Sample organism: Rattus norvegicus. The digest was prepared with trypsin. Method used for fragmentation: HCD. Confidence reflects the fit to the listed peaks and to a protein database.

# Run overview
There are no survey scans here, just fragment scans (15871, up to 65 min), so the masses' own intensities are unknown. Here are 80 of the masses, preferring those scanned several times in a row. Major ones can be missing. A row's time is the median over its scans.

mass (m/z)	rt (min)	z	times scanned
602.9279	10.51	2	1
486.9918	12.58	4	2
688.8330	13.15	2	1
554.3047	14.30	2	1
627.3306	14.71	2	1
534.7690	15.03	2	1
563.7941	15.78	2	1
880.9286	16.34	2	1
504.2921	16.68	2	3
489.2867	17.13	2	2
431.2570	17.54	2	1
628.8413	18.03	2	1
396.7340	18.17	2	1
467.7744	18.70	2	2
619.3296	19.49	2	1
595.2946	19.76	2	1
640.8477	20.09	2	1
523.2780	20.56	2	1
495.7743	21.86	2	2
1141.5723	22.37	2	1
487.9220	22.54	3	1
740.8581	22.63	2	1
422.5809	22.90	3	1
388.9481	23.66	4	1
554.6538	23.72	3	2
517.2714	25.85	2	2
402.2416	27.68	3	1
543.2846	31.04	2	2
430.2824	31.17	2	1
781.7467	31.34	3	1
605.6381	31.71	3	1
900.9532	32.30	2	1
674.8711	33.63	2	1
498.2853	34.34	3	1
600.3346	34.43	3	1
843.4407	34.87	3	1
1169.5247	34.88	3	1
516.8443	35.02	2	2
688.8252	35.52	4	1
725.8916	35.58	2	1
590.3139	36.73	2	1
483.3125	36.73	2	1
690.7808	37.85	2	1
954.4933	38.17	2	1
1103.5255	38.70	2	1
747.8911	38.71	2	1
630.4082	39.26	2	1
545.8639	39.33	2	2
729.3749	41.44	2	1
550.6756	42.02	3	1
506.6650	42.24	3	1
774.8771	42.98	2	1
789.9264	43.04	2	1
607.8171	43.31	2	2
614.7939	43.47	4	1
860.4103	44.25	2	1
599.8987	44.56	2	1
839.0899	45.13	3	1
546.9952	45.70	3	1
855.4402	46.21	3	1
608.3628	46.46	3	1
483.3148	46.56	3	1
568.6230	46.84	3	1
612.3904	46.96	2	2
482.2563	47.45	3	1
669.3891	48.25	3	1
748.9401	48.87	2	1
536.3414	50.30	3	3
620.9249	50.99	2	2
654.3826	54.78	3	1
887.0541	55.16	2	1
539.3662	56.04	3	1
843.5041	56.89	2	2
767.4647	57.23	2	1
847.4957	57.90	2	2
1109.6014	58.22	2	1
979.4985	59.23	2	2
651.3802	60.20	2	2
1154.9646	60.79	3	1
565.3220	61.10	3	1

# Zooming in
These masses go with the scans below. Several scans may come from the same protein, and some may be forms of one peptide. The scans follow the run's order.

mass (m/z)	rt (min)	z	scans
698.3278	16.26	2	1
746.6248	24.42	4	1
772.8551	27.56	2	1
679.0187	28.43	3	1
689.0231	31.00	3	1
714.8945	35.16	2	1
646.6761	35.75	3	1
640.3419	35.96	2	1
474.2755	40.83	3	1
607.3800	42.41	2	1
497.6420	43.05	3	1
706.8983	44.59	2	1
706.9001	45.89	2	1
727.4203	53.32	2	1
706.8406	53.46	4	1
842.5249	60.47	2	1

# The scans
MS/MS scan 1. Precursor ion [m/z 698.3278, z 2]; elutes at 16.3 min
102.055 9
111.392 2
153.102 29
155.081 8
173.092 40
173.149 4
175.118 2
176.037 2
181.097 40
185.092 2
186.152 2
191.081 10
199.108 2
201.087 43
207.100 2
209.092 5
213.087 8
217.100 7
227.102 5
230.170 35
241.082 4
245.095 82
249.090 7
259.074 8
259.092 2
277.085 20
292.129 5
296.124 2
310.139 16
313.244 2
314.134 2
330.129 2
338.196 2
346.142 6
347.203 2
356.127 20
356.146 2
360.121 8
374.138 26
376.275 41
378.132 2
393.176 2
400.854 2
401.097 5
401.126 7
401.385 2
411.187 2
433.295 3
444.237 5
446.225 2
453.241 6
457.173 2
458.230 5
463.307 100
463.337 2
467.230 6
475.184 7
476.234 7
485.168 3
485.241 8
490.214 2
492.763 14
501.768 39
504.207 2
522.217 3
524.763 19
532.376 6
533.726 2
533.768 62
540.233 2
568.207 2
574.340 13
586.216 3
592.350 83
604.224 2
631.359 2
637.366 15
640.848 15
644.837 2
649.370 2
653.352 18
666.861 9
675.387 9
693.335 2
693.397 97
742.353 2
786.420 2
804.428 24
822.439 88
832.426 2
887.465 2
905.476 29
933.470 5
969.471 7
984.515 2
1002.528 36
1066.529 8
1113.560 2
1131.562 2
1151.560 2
Assignments:
m/z 376.275: y1
m/z 463.307: y2
m/z 592.350: y3
m/z 693.397: y4
m/z 822.439: y5
m/z 969.471: y6
m/z 485.241: y6^2
m/z 1066.529: y7
m/z 533.768: y7^2
m/z 201.087: b2
m/z 330.129: b3
m/z 574.340: y3-18
m/z 675.387: y4-18
m/z 804.428: y5-18
m/z 905.476: y6-64
m/z 453.241: y6-64^2
m/z 476.234: y6-18^2
m/z 1002.528: y7-64
m/z 501.768: y7-64^2
m/z 524.763: y7-18^2
m/z 173.092: a2
m/z 199.108: int EP-28
m/z 209.092: int EP-18
m/z 217.100: int PM[Oxidation]-28
m/z 227.102: int EP
m/z 241.082: int EE-18
m/z 245.095: int PM[Oxidation]
m/z 249.090: int M[Oxidation]E-28
m/z 259.074: int M[Oxidation]E-18
m/z 259.092: int EE
m/z 277.085: int M[Oxidation]E
m/z 356.127: int EPM[Oxidation]-18
m/z 356.146: int EEP
m/z 360.121: int M[Oxidation]ET-18
m/z 374.138: int EPM[Oxidation]
m/z 378.132: int M[Oxidation]ET
m/z 475.184: int PM[Oxidation]ET
m/z 604.224: int PM[Oxidation]ETE
m/z 102.055: imm(E)
m/z 230.170: intact tag
ID: AEEPM[Oxidation]ETESK[TMT6plex] (confident)
From: Chromodomain-helicase-DNA-binding protein 4 (Chd4, E9PU01)

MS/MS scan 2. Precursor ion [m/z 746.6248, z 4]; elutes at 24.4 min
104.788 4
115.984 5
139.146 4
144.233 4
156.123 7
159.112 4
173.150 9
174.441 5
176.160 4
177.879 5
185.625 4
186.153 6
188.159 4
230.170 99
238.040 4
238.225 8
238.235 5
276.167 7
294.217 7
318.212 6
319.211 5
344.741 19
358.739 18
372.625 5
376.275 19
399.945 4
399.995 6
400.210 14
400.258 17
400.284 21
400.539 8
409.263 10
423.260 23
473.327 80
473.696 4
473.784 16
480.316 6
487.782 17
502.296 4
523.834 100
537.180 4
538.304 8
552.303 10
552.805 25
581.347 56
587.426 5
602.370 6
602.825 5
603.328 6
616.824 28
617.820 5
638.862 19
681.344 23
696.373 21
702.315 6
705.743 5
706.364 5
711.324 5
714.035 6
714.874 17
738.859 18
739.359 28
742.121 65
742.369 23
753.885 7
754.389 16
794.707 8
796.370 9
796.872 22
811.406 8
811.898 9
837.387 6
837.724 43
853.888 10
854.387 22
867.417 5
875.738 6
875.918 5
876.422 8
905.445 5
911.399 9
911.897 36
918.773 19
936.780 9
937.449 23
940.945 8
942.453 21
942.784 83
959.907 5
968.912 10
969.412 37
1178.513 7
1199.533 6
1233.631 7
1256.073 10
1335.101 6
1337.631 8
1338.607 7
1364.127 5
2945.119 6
Assignments:
m/z 376.275: y1
m/z 473.327: y2
m/z 602.370: y3
m/z 480.316: y4^2
m/z 523.834: y5^2
m/z 581.347: y6^2
m/z 638.862: y7^2
m/z 696.373: y8^2
m/z 753.885: y9^2
m/z 811.406: y10^2
m/z 875.918: y11^2
m/z 587.426: b1
m/z 294.217: b1^2
m/z 358.739: b2^2
m/z 423.260: b3^2
m/z 487.782: b4^2
m/z 552.303: b5^2
m/z 616.824: b6^2
m/z 681.344: b7^2
m/z 738.859: b8^2
m/z 796.370: b9^2
m/z 853.888: b10^2
m/z 911.399: b11^2
m/z 968.912: b12^2
m/z 837.387: b15^3
m/z 867.417: y11-17^2
m/z 959.907: b12-18^2
m/z 742.121: precursor-17^4
m/z 230.170: intact tag
m/z 552.805: b5^2 isotope
m/z 739.359: b8^2 isotope
m/z 742.369: precursor-17^4 isotope
m/z 754.389: y9^2 isotope
m/z 796.872: b9^2 isotope
m/z 837.724: b15^3 isotope
m/z 854.387: b10^2 isotope
m/z 876.422: y11^2 isotope
m/z 911.897: b11^2 isotope
m/z 969.412: b12^2 isotope
ID: [TMT6plex]-K[TMT6plex]EEEEEEDDDDDSK[TMT6plex]EPK[TMT6plex] at M+1 (confident)
From: Chromodomain-helicase-DNA-binding protein 4 (Chd4, E9PU01)

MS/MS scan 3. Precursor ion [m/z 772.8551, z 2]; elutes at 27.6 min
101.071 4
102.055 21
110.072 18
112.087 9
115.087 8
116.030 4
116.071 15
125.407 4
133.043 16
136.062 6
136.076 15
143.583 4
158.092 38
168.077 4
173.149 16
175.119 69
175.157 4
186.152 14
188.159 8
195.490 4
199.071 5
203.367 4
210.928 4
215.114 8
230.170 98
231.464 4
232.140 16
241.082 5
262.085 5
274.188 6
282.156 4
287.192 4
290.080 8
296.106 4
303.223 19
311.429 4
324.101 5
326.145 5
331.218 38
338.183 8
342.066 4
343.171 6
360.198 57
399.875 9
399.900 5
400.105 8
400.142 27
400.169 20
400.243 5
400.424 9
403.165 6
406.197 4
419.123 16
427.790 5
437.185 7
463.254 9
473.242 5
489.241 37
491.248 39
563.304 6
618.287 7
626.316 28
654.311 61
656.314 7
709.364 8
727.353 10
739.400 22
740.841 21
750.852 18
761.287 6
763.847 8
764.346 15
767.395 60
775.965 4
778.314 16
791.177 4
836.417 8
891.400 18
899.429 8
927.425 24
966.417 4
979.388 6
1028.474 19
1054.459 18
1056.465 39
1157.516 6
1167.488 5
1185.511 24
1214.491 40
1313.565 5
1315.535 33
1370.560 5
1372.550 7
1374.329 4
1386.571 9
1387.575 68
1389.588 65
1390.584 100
Assignments:
m/z 175.119: y1
m/z 232.140: y2
m/z 360.198: y3
m/z 489.241: y4
m/z 618.287: y5
m/z 778.314: y6
m/z 891.400: y7
m/z 1054.459: y8
m/z 1214.491: y9
m/z 331.218: b1
m/z 491.248: b2
m/z 654.311: b3
m/z 767.395: b4
m/z 927.425: b5
m/z 1056.465: b6
m/z 1185.511: b7
m/z 1313.565: b8
m/z 158.092: y1-17
m/z 215.114: y2-17
m/z 343.171: y3-17
m/z 761.287: y6-17
m/z 473.242: b2-18
m/z 303.223: a1
m/z 463.254: a2
m/z 626.316: a3
m/z 739.400: a4
m/z 899.429: a5
m/z 1028.474: a6
m/z 1157.516: a7
m/z 763.847: precursor-18^2
m/z 764.346: precursor-17^2
m/z 262.085: int C[Carbamidomethyl]E-28
m/z 290.080: int C[Carbamidomethyl]E
m/z 296.106: int C[Carbamidomethyl]Y-28
m/z 324.101: int C[Carbamidomethyl]Y
m/z 403.165: int IC[Carbamidomethyl]E
m/z 419.123: int C[Carbamidomethyl]EE
m/z 437.185: int C[Carbamidomethyl]YI
m/z 101.071: imm(Q)
m/z 102.055: imm(E)
m/z 112.087: imm(R-17)
m/z 133.043: imm(C(cam))
m/z 136.076: imm(Y)
m/z 230.170: intact tag
ID: [TMT6plex]-TC[Carbamidomethyl]YIC[Carbamidomethyl]EEQGR (confident)
From: MLLT6, PHD finger containing (Mllt6, A0A0G2K809)

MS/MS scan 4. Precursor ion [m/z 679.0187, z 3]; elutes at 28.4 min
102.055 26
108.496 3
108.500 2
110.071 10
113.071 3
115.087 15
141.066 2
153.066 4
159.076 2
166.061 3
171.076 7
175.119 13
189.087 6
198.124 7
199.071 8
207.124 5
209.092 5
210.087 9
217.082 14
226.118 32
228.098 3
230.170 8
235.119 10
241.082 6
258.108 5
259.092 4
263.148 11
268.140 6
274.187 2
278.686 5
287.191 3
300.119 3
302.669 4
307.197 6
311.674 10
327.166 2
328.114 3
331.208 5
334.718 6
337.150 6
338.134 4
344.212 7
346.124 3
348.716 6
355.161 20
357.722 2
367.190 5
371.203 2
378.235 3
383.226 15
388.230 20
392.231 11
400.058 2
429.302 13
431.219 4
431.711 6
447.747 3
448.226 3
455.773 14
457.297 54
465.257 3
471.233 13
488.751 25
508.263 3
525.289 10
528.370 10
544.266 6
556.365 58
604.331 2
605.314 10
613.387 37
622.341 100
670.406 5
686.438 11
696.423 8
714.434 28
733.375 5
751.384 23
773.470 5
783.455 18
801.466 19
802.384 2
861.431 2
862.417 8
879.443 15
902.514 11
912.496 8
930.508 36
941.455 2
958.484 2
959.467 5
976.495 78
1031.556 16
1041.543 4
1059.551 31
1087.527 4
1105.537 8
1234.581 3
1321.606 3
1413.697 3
Assignments:
m/z 175.119: y1
m/z 274.187: y2
m/z 331.208: y3
m/z 388.230: y4
m/z 525.289: y5
m/z 263.148: y5^2
m/z 622.341: y6
m/z 311.674: y6^2
m/z 751.384: y7
m/z 879.443: y8
m/z 976.495: y9
m/z 488.751: y9^2
m/z 1105.537: y10
m/z 1234.581: y11
m/z 1321.606: y12
m/z 287.191: b1
m/z 344.212: b2
m/z 457.297: b3
m/z 556.365: b4
m/z 613.387: b5
m/z 714.434: b6
m/z 801.466: b7
m/z 930.508: b8
m/z 1059.551: b9
m/z 1413.697: b12
m/z 371.203: y4-17
m/z 508.263: y5-17
m/z 605.314: y6-17
m/z 733.375: y7-18
m/z 367.190: y7-18^2
m/z 861.431: y8-18
m/z 862.417: y8-17
m/z 431.219: y8-18^2
m/z 431.711: y8-17^2
m/z 958.484: y9-18
m/z 959.467: y9-17
m/z 1087.527: y10-18
m/z 544.266: y10-18^2
m/z 696.423: b6-18
m/z 783.455: b7-18
m/z 912.496: b8-18
m/z 1041.543: b9-18
m/z 429.302: a3
m/z 528.370: a4
m/z 686.438: a6
m/z 773.470: a7
m/z 902.514: a8
m/z 1031.556: a9
m/z 141.066: int GT-18
m/z 159.076: int GT
m/z 171.076: int TS-18
m/z 189.087: int TS
m/z 198.124: int PQ-28
m/z 199.071: int SE-18
m/z 207.124: int PH-28
m/z 217.082: int SE
m/z 226.118: int PQ
m/z 235.119: int PH
m/z 241.082: int EE-18
m/z 258.108: int QE
m/z 259.092: int EE
m/z 328.114: int SEE-18
m/z 337.150: int EPQ-18
m/z 346.124: int SEE
m/z 355.161: int EPQ
m/z 448.226: int PHGGV
m/z 102.055: imm(E)
m/z 110.071: imm(H)
m/z 230.170: intact tag
ID: [TMT6plex]-GGLVGTSEEPQEPHGGVR (confident)
From: Ribonuclease P/MRP subunit p38 (Rpp38, A0A8I6ACC6)

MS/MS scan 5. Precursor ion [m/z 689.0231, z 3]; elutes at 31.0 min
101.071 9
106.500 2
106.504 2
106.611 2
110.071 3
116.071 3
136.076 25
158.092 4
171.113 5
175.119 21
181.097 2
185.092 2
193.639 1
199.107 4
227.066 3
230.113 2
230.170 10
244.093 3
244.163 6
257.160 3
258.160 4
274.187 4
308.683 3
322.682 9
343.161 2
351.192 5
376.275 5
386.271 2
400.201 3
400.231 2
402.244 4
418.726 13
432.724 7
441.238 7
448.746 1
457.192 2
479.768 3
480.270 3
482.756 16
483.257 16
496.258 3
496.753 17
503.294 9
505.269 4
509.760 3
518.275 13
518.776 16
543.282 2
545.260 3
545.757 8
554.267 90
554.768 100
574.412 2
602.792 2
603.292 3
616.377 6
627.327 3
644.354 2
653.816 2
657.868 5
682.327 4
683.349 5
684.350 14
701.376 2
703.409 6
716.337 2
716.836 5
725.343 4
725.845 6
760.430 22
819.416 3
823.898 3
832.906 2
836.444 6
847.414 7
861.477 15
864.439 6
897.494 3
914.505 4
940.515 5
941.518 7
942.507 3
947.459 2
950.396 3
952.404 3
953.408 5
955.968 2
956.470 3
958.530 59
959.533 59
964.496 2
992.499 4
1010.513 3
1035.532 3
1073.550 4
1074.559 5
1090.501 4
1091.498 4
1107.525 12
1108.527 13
Assignments:
m/z 175.119: y1
m/z 274.187: y2
m/z 402.244: y3
m/z 503.294: y4
m/z 616.377: y5
m/z 703.409: y6
m/z 760.430: y7
m/z 861.477: y8
m/z 958.530: y9
m/z 479.768: y9^2
m/z 1073.550: y10
m/z 386.271: b1
m/z 193.639: b1^2
m/z 258.160: b2^2
m/z 644.354: b3
m/z 322.682: b3^2
m/z 701.376: b4
m/z 351.192: b4^2
m/z 864.439: b5
m/z 432.724: b5^2
m/z 992.499: b6
m/z 496.753: b6^2
m/z 1107.525: b7
m/z 554.267: b7^2
m/z 602.792: b8^2
m/z 725.343: b11^2
m/z 158.092: y1-17
m/z 257.160: y2-17
m/z 940.515: y9-18
m/z 627.327: b3-17
m/z 684.350: b4-17
m/z 847.414: b5-17
m/z 1090.501: b7-17
m/z 545.260: b7-18^2
m/z 545.757: b7-17^2
m/z 716.337: b11-18^2
m/z 716.836: b11-17^2
m/z 823.898: b13-17^2
m/z 836.444: a5
m/z 683.349: precursor-17^3
m/z 171.113: int PT-28
m/z 181.097: int PT-18
m/z 199.107: int PT
m/z 230.113: int TQ
m/z 244.093: int QD
m/z 343.161: int PTGS
m/z 101.071: imm(Q)
m/z 136.076: imm(Y)
m/z 230.170: intact tag
m/z 480.270: y9^2 isotope
m/z 554.768: b7^2 isotope
m/z 603.292: b8^2 isotope
m/z 959.533: y9 isotope
m/z 1091.498: b7-17 isotope
m/z 1108.527: b7 isotope
ID: [TMT6plex]-REEGYQDPTGSLTQVR (confident)
From: Rho guanine nucleotide exchange factor 17 (Arhgef17, A0A0G2JXT9)

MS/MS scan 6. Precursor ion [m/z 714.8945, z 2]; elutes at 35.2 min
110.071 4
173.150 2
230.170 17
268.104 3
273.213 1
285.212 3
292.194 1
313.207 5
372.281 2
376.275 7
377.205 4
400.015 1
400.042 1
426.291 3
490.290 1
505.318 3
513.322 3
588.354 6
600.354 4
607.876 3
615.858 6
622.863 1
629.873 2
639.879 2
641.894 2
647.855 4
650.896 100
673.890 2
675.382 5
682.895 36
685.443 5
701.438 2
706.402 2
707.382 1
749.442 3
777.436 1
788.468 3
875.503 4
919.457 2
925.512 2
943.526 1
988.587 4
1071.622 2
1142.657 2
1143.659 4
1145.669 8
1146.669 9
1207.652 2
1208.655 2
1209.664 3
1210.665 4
Assignments:
m/z 376.275: y1
m/z 505.318: y2
m/z 377.205: b1
m/z 490.290: b2
m/z 777.436: b5
m/z 588.354: y3-64
m/z 701.438: y4-64
m/z 788.468: y5-64
m/z 875.503: y6-64
m/z 988.587: y7-64
m/z 426.291: b2-64
m/z 513.322: b3-64
m/z 600.354: b4-64
m/z 749.442: a5
m/z 682.895: precursor-64^2
m/z 230.170: intact tag
ID: [TMT6plex]-M[Oxidation]LSSIM[Oxidation]EK[TMT6plex] (probable)
From: Adenylate kinase isoenzyme 1 (Ak1, P39069)

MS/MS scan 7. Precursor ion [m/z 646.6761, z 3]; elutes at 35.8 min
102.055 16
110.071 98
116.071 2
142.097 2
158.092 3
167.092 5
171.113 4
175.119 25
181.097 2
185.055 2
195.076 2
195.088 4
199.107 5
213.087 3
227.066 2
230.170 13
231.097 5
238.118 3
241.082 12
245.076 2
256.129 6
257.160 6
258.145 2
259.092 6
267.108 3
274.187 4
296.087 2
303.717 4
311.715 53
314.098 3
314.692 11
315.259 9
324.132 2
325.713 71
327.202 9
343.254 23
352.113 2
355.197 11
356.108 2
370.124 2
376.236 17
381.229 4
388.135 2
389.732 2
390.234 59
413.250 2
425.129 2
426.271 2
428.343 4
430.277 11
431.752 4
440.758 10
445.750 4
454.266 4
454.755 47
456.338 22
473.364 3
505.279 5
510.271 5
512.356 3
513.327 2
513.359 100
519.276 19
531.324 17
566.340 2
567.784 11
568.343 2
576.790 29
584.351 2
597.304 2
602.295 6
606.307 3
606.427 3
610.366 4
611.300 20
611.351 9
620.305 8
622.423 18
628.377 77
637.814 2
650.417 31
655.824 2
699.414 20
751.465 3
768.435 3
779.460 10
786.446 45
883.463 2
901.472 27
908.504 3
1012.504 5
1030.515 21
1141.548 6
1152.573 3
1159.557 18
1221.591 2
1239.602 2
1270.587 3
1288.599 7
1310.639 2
Assignments:
m/z 175.119: y1
m/z 274.187: y2
m/z 430.277: y4
m/z 531.324: y5
m/z 628.377: y6
m/z 314.692: y6^2
m/z 699.414: y7
m/z 786.446: y8
m/z 901.472: y9
m/z 1030.515: y10
m/z 1159.557: y11
m/z 1288.599: y12
m/z 343.254: b1
m/z 456.338: b2
m/z 513.359: b3
m/z 650.417: b4
m/z 325.713: b4^2
m/z 779.460: b5
m/z 390.234: b5^2
m/z 908.504: b6
m/z 454.755: b6^2
m/z 519.276: b7^2
m/z 1152.573: b8
m/z 576.790: b8^2
m/z 1239.602: b9
m/z 620.305: b9^2
m/z 1310.639: b10
m/z 655.824: b10^2
m/z 158.092: y1-17
m/z 257.160: y2-17
m/z 413.250: y4-17
m/z 610.366: y6-18
m/z 611.351: y6-17
m/z 768.435: y8-18
m/z 883.463: y9-18
m/z 1012.504: y10-18
m/z 1141.548: y11-18
m/z 1270.587: y12-18
m/z 381.229: b5-18^2
m/z 445.750: b6-18^2
m/z 510.271: b7-18^2
m/z 567.784: b8-18^2
m/z 1221.591: b9-18
m/z 611.300: b9-18^2
m/z 315.259: a1
m/z 428.343: a2
m/z 622.423: a4
m/z 751.465: a5
m/z 167.092: int GH-28
m/z 171.113: int IG
m/z 181.097: int PT-18
m/z 195.088: int GH
m/z 199.107: int PT
m/z 227.066: int ED-18
m/z 231.097: int EE-28
m/z 238.118: int SAP-18
m/z 241.082: int EE-18
m/z 245.076: int ED
m/z 256.129: int SAP
m/z 258.145: int TGV
m/z 259.092: int EE
m/z 267.108: int HE
m/z 324.132: int GHE
m/z 355.197: int PTGV
m/z 370.124: int EEE-18
m/z 388.135: int EEE
m/z 454.266: int PTGVV
m/z 102.055: imm(E)
m/z 110.071: imm(H)
m/z 230.170: intact tag
ID: [TMT6plex]-LIGHEEEDSAPTGVVR (confident)
From: Ac2-233 (Igtp, Q7TPJ1)

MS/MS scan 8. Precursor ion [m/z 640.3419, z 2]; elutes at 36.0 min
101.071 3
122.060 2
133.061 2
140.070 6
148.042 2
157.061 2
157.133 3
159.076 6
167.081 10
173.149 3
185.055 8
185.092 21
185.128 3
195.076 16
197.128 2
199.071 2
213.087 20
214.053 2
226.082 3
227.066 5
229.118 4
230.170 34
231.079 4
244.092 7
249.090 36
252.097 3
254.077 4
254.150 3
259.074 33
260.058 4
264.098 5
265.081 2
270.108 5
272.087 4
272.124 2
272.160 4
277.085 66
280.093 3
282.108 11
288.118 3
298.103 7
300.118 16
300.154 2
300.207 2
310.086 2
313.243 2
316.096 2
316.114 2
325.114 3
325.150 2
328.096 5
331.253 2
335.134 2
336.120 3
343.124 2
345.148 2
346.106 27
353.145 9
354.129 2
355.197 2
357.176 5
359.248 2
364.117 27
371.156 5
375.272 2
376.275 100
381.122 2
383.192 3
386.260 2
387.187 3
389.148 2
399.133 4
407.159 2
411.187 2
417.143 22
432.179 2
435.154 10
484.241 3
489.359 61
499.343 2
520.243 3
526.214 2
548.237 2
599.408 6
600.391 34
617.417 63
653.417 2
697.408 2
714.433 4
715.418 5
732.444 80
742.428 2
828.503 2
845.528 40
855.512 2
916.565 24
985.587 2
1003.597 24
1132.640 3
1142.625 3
Assignments:
m/z 376.275: y1
m/z 489.359: y2
m/z 617.417: y3
m/z 732.444: y4
m/z 845.528: y5
m/z 916.565: y6
m/z 1003.597: y7
m/z 1132.640: y8
m/z 277.085: b2
m/z 364.117: b3
m/z 435.154: b4
m/z 548.237: b5
m/z 359.248: y1-17
m/z 599.408: y3-18
m/z 600.391: y3-17
m/z 714.433: y4-18
m/z 715.418: y4-17
m/z 828.503: y5-17
m/z 985.587: y7-18
m/z 213.087: b2-64
m/z 259.074: b2-18
m/z 300.118: b3-64
m/z 346.106: b3-18
m/z 371.156: b4-64
m/z 417.143: b4-18
m/z 484.241: b5-64
m/z 249.090: a2
m/z 336.120: a3
m/z 407.159: a4
m/z 520.243: a5
m/z 157.133: int AL-28
m/z 159.076: int SA
m/z 185.128: int AL
m/z 229.118: int LD
m/z 244.092: int DQ
m/z 254.150: int SAL-18
m/z 270.108: int ESA-18
m/z 272.160: int SAL
m/z 288.118: int ESA
m/z 300.154: int ALD
m/z 357.176: int LDQ
m/z 387.187: int SALD
m/z 101.071: imm(Q)
m/z 230.170: intact tag
ID: M[Oxidation]ESALDQLK[TMT6plex] (confident)
From: Transaldolase (Taldo1, Q9EQS0)

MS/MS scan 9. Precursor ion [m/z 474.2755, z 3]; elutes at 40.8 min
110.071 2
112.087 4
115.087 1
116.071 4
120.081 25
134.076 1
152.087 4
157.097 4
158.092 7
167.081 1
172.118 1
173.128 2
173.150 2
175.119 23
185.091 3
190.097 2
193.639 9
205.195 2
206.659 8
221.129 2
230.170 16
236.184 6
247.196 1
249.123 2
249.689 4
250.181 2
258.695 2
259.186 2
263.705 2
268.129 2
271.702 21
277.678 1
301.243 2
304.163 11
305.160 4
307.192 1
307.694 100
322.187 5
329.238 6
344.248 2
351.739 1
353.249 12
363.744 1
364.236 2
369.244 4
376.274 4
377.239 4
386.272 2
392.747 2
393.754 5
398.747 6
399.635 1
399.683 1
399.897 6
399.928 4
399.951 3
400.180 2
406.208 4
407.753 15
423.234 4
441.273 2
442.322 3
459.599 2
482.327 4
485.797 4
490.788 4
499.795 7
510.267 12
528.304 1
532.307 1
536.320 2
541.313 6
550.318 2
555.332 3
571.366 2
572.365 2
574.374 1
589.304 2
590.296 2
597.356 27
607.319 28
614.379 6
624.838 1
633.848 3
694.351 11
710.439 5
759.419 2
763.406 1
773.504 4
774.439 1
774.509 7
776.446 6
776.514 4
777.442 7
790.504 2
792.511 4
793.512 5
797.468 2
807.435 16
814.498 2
Assignments:
m/z 175.119: y1
m/z 322.187: y2
m/z 423.234: y3
m/z 510.267: y4
m/z 607.319: y5
m/z 304.163: y5^2
m/z 694.351: y6
m/z 807.435: y7
m/z 386.272: b1
m/z 193.639: b1^2
m/z 250.181: b2^2
m/z 614.379: b3
m/z 307.694: b3^2
m/z 364.236: b4^2
m/z 814.498: b5
m/z 407.753: b5^2
m/z 499.795: b7^2
m/z 550.318: b8^2
m/z 158.092: y1-17
m/z 305.160: y2-17
m/z 406.208: y3-17
m/z 589.304: y5-18
m/z 590.296: y5-17
m/z 482.327: b2-17
m/z 597.356: b3-17
m/z 710.439: b4-17
m/z 797.468: b5-17
m/z 398.747: b5-18^2
m/z 490.788: b7-18^2
m/z 541.313: b8-18^2
m/z 157.097: int SP-28
m/z 167.081: int SP-18
m/z 185.091: int SP
m/z 221.129: int TF-28
m/z 249.123: int TF
m/z 112.087: imm(R-17)
m/z 120.081: imm(F)
m/z 230.170: intact tag
ID: [TMT6plex]-RIDISPSTFR (confident)
From: Thyroid hormone receptor-associated protein 3 (Thrap3, Q5M7V8)

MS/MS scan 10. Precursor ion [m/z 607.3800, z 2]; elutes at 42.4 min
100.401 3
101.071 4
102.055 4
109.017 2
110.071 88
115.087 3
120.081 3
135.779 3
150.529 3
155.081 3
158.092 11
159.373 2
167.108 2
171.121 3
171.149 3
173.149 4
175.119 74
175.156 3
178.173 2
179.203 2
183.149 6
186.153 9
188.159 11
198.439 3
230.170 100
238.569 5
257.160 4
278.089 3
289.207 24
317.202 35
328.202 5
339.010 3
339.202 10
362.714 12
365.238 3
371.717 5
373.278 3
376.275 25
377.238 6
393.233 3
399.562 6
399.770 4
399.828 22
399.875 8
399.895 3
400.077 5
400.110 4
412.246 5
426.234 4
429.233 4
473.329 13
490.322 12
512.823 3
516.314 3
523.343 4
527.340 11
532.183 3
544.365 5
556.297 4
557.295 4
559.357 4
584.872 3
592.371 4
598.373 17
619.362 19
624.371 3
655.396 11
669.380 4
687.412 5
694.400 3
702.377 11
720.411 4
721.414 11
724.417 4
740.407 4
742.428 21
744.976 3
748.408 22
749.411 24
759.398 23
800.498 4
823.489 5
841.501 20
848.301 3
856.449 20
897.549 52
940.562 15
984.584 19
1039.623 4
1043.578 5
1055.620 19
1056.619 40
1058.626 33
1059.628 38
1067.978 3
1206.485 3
Assignments:
m/z 175.119: y1
m/z 559.357: y5
m/z 687.412: y6
m/z 800.498: y7
m/z 897.549: y8
m/z 317.202: b1
m/z 527.340: b3
m/z 655.396: b4
m/z 742.428: b5
m/z 841.501: b6
m/z 940.562: b7
m/z 1039.623: b8
m/z 158.092: y1-17
m/z 257.160: y2-17
m/z 724.417: b5-18
m/z 823.489: b6-18
m/z 289.207: a1
m/z 598.373: precursor-18^2
m/z 339.202: int PLQ
m/z 426.234: int PLQS
m/z 624.371: int PLQSVV
m/z 101.071: imm(Q)
m/z 230.170: intact tag
ID: [TMT6plex]-SPLQSVVVR (confident)
From: Thyroid hormone receptor-associated protein 3 (Thrap3, Q5M7V8)

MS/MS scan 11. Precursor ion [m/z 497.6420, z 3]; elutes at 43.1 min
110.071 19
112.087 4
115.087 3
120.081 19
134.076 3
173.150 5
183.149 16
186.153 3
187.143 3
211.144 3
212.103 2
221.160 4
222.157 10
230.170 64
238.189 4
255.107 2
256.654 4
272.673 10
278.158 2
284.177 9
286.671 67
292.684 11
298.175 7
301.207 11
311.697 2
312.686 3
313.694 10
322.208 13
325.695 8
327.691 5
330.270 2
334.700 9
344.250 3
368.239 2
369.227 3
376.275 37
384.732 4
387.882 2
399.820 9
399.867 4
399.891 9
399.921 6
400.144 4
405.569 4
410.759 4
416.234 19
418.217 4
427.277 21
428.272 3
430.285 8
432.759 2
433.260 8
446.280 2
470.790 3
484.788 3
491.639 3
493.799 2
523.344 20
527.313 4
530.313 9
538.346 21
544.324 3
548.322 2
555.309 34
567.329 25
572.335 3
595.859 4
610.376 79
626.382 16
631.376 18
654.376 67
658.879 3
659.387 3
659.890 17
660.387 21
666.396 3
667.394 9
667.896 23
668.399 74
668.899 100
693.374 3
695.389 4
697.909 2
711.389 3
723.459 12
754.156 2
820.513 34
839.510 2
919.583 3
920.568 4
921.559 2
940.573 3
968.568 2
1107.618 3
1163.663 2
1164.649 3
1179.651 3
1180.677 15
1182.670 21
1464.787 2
Assignments:
m/z 376.275: y1
m/z 523.344: y2
m/z 610.376: y3
m/z 723.459: y4
m/z 820.513: y5
m/z 410.759: y5^2
m/z 919.583: y6
m/z 538.346: y7^2
m/z 595.859: y8^2
m/z 301.207: b1
m/z 416.234: b2
m/z 572.335: b3
m/z 286.671: b3^2
m/z 384.732: b5^2
m/z 968.568: b7
m/z 484.788: b7^2
m/z 555.309: b3-17
m/z 278.158: b3-17^2
m/z 654.376: b4-17
m/z 327.691: b4-17^2
m/z 432.759: b6-17^2
m/z 940.573: a7
m/z 491.639: precursor-18^3
m/z 298.175: int PIS
m/z 112.087: imm(R-17)
m/z 120.081: imm(F)
m/z 230.170: intact tag
ID: [TMT6plex]-ADRVPISFK[TMT6plex] (confident)
From: Trafficking protein particle complex subunit 11 (Trappc11, D3ZHI8)

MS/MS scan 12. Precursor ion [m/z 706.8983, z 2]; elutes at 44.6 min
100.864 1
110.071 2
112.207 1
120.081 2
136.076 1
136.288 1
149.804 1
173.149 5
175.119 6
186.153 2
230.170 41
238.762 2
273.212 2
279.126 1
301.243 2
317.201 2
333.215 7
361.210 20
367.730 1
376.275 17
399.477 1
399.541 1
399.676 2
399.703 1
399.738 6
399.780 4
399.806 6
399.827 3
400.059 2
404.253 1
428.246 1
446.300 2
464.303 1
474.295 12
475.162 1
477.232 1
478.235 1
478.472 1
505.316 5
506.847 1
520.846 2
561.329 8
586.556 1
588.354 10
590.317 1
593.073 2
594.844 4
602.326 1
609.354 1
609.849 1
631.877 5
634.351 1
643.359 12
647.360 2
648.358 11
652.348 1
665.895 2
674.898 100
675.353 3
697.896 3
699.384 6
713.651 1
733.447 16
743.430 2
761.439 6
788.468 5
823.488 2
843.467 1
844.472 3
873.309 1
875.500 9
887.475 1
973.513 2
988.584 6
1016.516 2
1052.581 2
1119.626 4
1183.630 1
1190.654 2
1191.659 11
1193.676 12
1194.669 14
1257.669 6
Relative to scan 6, the neutral mass is about 15.99 Da lighter. Recurring here: that scan's y1 and y2. Shifted by that mass: scan 6's b1 to 361.210, b2 to 474.295, b5 to 761.439.
Assignments:
m/z 376.275: y1
m/z 505.316: y2
m/z 652.348: y3
m/z 1052.581: y7
m/z 361.210: b1
m/z 474.295: b2
m/z 561.329: b3
m/z 648.358: b4
m/z 761.439: b5
m/z 588.354: y3-64
m/z 634.351: y3-18
m/z 788.468: y5-64
m/z 875.500: y6-64
m/z 988.584: y7-64
m/z 743.430: b5-18
m/z 333.215: a1
m/z 446.300: a2
m/z 733.447: a5
m/z 674.898: precursor-64^2
m/z 697.896: precursor-18^2
m/z 230.170: intact tag
ID: [TMT6plex]-MLSSIM[Oxidation]EK[TMT6plex] (confident)
From: Adenylate kinase isoenzyme 1 (Ak1, P39069)

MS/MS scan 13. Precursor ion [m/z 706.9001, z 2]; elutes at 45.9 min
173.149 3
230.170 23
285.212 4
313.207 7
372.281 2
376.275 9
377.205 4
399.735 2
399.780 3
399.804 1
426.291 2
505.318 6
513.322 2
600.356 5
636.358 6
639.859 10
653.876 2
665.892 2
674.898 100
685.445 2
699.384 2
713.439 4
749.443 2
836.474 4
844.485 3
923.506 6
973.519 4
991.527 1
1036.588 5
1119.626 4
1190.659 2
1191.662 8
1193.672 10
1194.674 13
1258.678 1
Against scan 6, this peptide measures about 15.99 Da lighter. Shared peaks include that scan's b1, y1 and y2.
Assignments:
m/z 376.275: y1
m/z 505.318: y2
m/z 636.358: y3
m/z 749.443: y4
m/z 836.474: y5
m/z 923.506: y6
m/z 1036.588: y7
m/z 377.205: b1
m/z 426.291: b2-64
m/z 513.322: b3-64
m/z 600.356: b4-64
m/z 713.439: b5-64
m/z 844.485: b6-64
m/z 973.519: b7-64
m/z 674.898: precursor-64^2
m/z 230.170: intact tag
ID: [TMT6plex]-M[Oxidation]LSSIMEK[TMT6plex] (confident)
From: Adenylate kinase isoenzyme 1 (Ak1, P39069)

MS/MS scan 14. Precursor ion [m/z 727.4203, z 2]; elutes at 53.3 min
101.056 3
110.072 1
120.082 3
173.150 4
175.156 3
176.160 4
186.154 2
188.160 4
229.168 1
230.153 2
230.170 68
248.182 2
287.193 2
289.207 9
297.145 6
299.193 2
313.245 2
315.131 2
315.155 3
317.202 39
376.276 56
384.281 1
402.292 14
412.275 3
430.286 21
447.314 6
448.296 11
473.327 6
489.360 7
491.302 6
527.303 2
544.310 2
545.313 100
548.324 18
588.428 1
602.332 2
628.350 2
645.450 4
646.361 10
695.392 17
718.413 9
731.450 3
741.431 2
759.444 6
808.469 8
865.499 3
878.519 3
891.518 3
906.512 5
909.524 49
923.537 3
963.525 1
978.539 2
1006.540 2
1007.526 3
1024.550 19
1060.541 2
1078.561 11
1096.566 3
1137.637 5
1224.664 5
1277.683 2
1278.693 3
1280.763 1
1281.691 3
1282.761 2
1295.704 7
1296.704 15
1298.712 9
Assignments:
m/z 376.276: y1
m/z 447.314: y2
m/z 1024.550: y7
m/z 1137.637: y8
m/z 317.202: b1
m/z 430.286: b2
m/z 731.450: b5
m/z 1007.526: b7
m/z 1078.561: b8
m/z 1006.540: y7-18
m/z 412.275: b2-18
m/z 289.207: a1
m/z 402.292: a2
m/z 718.413: precursor-18^2
m/z 230.170: intact tag
ID: [TMT6plex]-SLVTTM[Oxidation]EAK[TMT6plex] (possible)
From: Factor VIII (E9JS74), if the peptide is right

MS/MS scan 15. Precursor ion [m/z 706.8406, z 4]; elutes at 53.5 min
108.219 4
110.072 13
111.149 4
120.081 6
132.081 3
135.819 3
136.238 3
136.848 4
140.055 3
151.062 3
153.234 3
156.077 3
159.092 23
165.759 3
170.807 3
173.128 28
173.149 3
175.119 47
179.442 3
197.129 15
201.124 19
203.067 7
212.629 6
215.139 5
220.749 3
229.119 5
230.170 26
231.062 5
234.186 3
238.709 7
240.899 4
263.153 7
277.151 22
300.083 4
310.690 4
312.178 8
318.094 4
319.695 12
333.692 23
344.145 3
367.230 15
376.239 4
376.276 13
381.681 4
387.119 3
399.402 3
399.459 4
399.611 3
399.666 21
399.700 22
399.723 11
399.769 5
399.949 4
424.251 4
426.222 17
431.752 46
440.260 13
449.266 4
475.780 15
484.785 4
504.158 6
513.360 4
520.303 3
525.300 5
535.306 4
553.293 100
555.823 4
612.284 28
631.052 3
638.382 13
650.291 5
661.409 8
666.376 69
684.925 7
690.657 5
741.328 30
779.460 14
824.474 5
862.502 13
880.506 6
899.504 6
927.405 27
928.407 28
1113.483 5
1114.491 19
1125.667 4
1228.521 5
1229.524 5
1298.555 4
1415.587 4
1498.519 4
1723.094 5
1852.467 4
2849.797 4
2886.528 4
Assignments:
m/z 175.119: y1
m/z 312.178: y2
m/z 426.222: y3
m/z 612.284: y5
m/z 741.328: y6
m/z 927.405: y7
m/z 1113.483: y8
m/z 1298.555: y10
m/z 367.230: b1
m/z 424.251: b2
m/z 212.629: b2^2
m/z 553.293: b3
m/z 277.151: b3^2
m/z 666.376: b4
m/z 333.692: b4^2
m/z 779.460: b5
m/z 880.506: b6
m/z 862.502: b6-18
m/z 431.752: b6-18^2
m/z 525.300: a3
m/z 638.382: a4
m/z 173.128: int TV-28
m/z 197.129: int IT-18
m/z 201.124: int TV
m/z 203.067: int DS
m/z 215.139: int IT
m/z 229.119: int LD
m/z 231.062: int DD
m/z 300.083: int DDS-18
m/z 318.094: int DDS
m/z 344.145: int LDD
m/z 110.072: imm(H)
m/z 159.092: imm(W)
m/z 230.170: intact tag
m/z 928.407: y7 isotope
m/z 1114.491: y8 isotope
ID: [TMT6plex]-HGEIITVLDDSDANWWEGENHR at M+2 (confident)
From: Signal transducing adapter molecule 2 (Stam2, Q5XHY7)

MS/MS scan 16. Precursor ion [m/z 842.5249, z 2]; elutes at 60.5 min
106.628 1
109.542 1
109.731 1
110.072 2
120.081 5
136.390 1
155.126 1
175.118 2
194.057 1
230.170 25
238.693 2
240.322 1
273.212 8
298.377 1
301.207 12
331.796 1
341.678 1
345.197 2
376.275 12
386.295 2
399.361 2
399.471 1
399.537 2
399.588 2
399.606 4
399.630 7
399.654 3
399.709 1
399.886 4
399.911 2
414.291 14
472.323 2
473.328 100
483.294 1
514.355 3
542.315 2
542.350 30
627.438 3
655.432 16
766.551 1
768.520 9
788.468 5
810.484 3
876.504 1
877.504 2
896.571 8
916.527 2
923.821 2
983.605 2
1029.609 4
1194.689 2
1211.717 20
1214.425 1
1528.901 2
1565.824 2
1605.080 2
Assignments:
m/z 376.275: y1
m/z 473.328: y2
m/z 788.468: y5
m/z 916.527: y6
m/z 1029.609: y7
m/z 301.207: b1
m/z 414.291: b2
m/z 542.350: b3
m/z 655.432: b4
m/z 768.520: b5
m/z 896.571: b6
m/z 983.605: b7
m/z 1211.717: b9
m/z 1194.689: b9-17
m/z 273.212: a1
m/z 386.295: a2
m/z 514.355: a3
m/z 627.438: a4
m/z 483.294: int QILQ
m/z 230.170: intact tag
ID: [TMT6plex]-ALQILQSIDPK[TMT6plex] (confident)
From: Signal transducing adapter molecule 2 (Stam2, Q5XHY7)

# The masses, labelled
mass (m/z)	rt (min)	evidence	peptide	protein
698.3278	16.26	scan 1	AEEPM[Oxidation]ETESK[TMT6plex]	Chd4
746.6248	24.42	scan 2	[TMT6plex]-K[TMT6plex]EEEEEEDDDDDSK[TMT6plex]EPK[TMT6plex] at M+1	Chd4
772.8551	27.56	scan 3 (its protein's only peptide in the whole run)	[TMT6plex]-TC[Carbamidomethyl]YIC[Carbamidomethyl]EEQGR	Mllt6 (rests on one peptide)
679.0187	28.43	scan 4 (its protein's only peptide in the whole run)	[TMT6plex]-GGLVGTSEEPQEPHGGVR	Rpp38 (rests on one peptide)
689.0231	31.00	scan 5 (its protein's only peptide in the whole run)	[TMT6plex]-REEGYQDPTGSLTQVR	Arhgef17 (rests on one peptide)
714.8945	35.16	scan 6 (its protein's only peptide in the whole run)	[TMT6plex]-M[Oxidation]LSSIM[Oxidation]EK[TMT6plex]	Ak1 (rests on one peptide)
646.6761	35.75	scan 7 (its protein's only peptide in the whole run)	[TMT6plex]-LIGHEEEDSAPTGVVR	Igtp (rests on one peptide)
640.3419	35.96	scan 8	M[Oxidation]ESALDQLK[TMT6plex]	Taldo1
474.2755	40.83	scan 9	[TMT6plex]-RIDISPSTFR	Thrap3
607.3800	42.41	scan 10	[TMT6plex]-SPLQSVVVR	Thrap3
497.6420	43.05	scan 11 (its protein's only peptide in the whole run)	[TMT6plex]-ADRVPISFK[TMT6plex]	Trappc11 (rests on one peptide)
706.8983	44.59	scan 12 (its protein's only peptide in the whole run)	[TMT6plex]-MLSSIM[Oxidation]EK[TMT6plex]	Ak1 (rests on one peptide)
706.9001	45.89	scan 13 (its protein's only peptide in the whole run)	[TMT6plex]-M[Oxidation]LSSIMEK[TMT6plex]	Ak1 (rests on one peptide)
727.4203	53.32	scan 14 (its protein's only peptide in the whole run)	[TMT6plex]-SLVTTM[Oxidation]EAK[TMT6plex] (uncertain)	Factor VIII (E9JS74), if the peptide is right (rests on one peptide)
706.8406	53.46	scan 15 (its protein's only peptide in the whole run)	[TMT6plex]-HGEIITVLDDSDANWWEGENHR at M+2	Stam2 (rests on one peptide)
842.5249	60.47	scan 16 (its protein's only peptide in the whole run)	[TMT6plex]-ALQILQSIDPK[TMT6plex]	Stam2 (rests on one peptide)

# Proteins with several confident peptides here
- Scans 1 and 2: 2 peptides of Chromodomain-helicase-DNA-binding protein 4 (Chd4, E9PU01). These scans cover residues 133-149 and 1643-1652 of its 1928 residues.
- Scans 9 and 10: 2 peptides of Thyroid hormone receptor-associated protein 3 (Thrap3, Q5M7V8). These scans cover residues 253-261 and 675-684 of its 951 residues.
- Scans 15 and 16: 2 peptides of Signal transducing adapter molecule 2 (Stam2, Q5XHY7). These scans cover residues 225-246 and 300-310 of its 523 residues.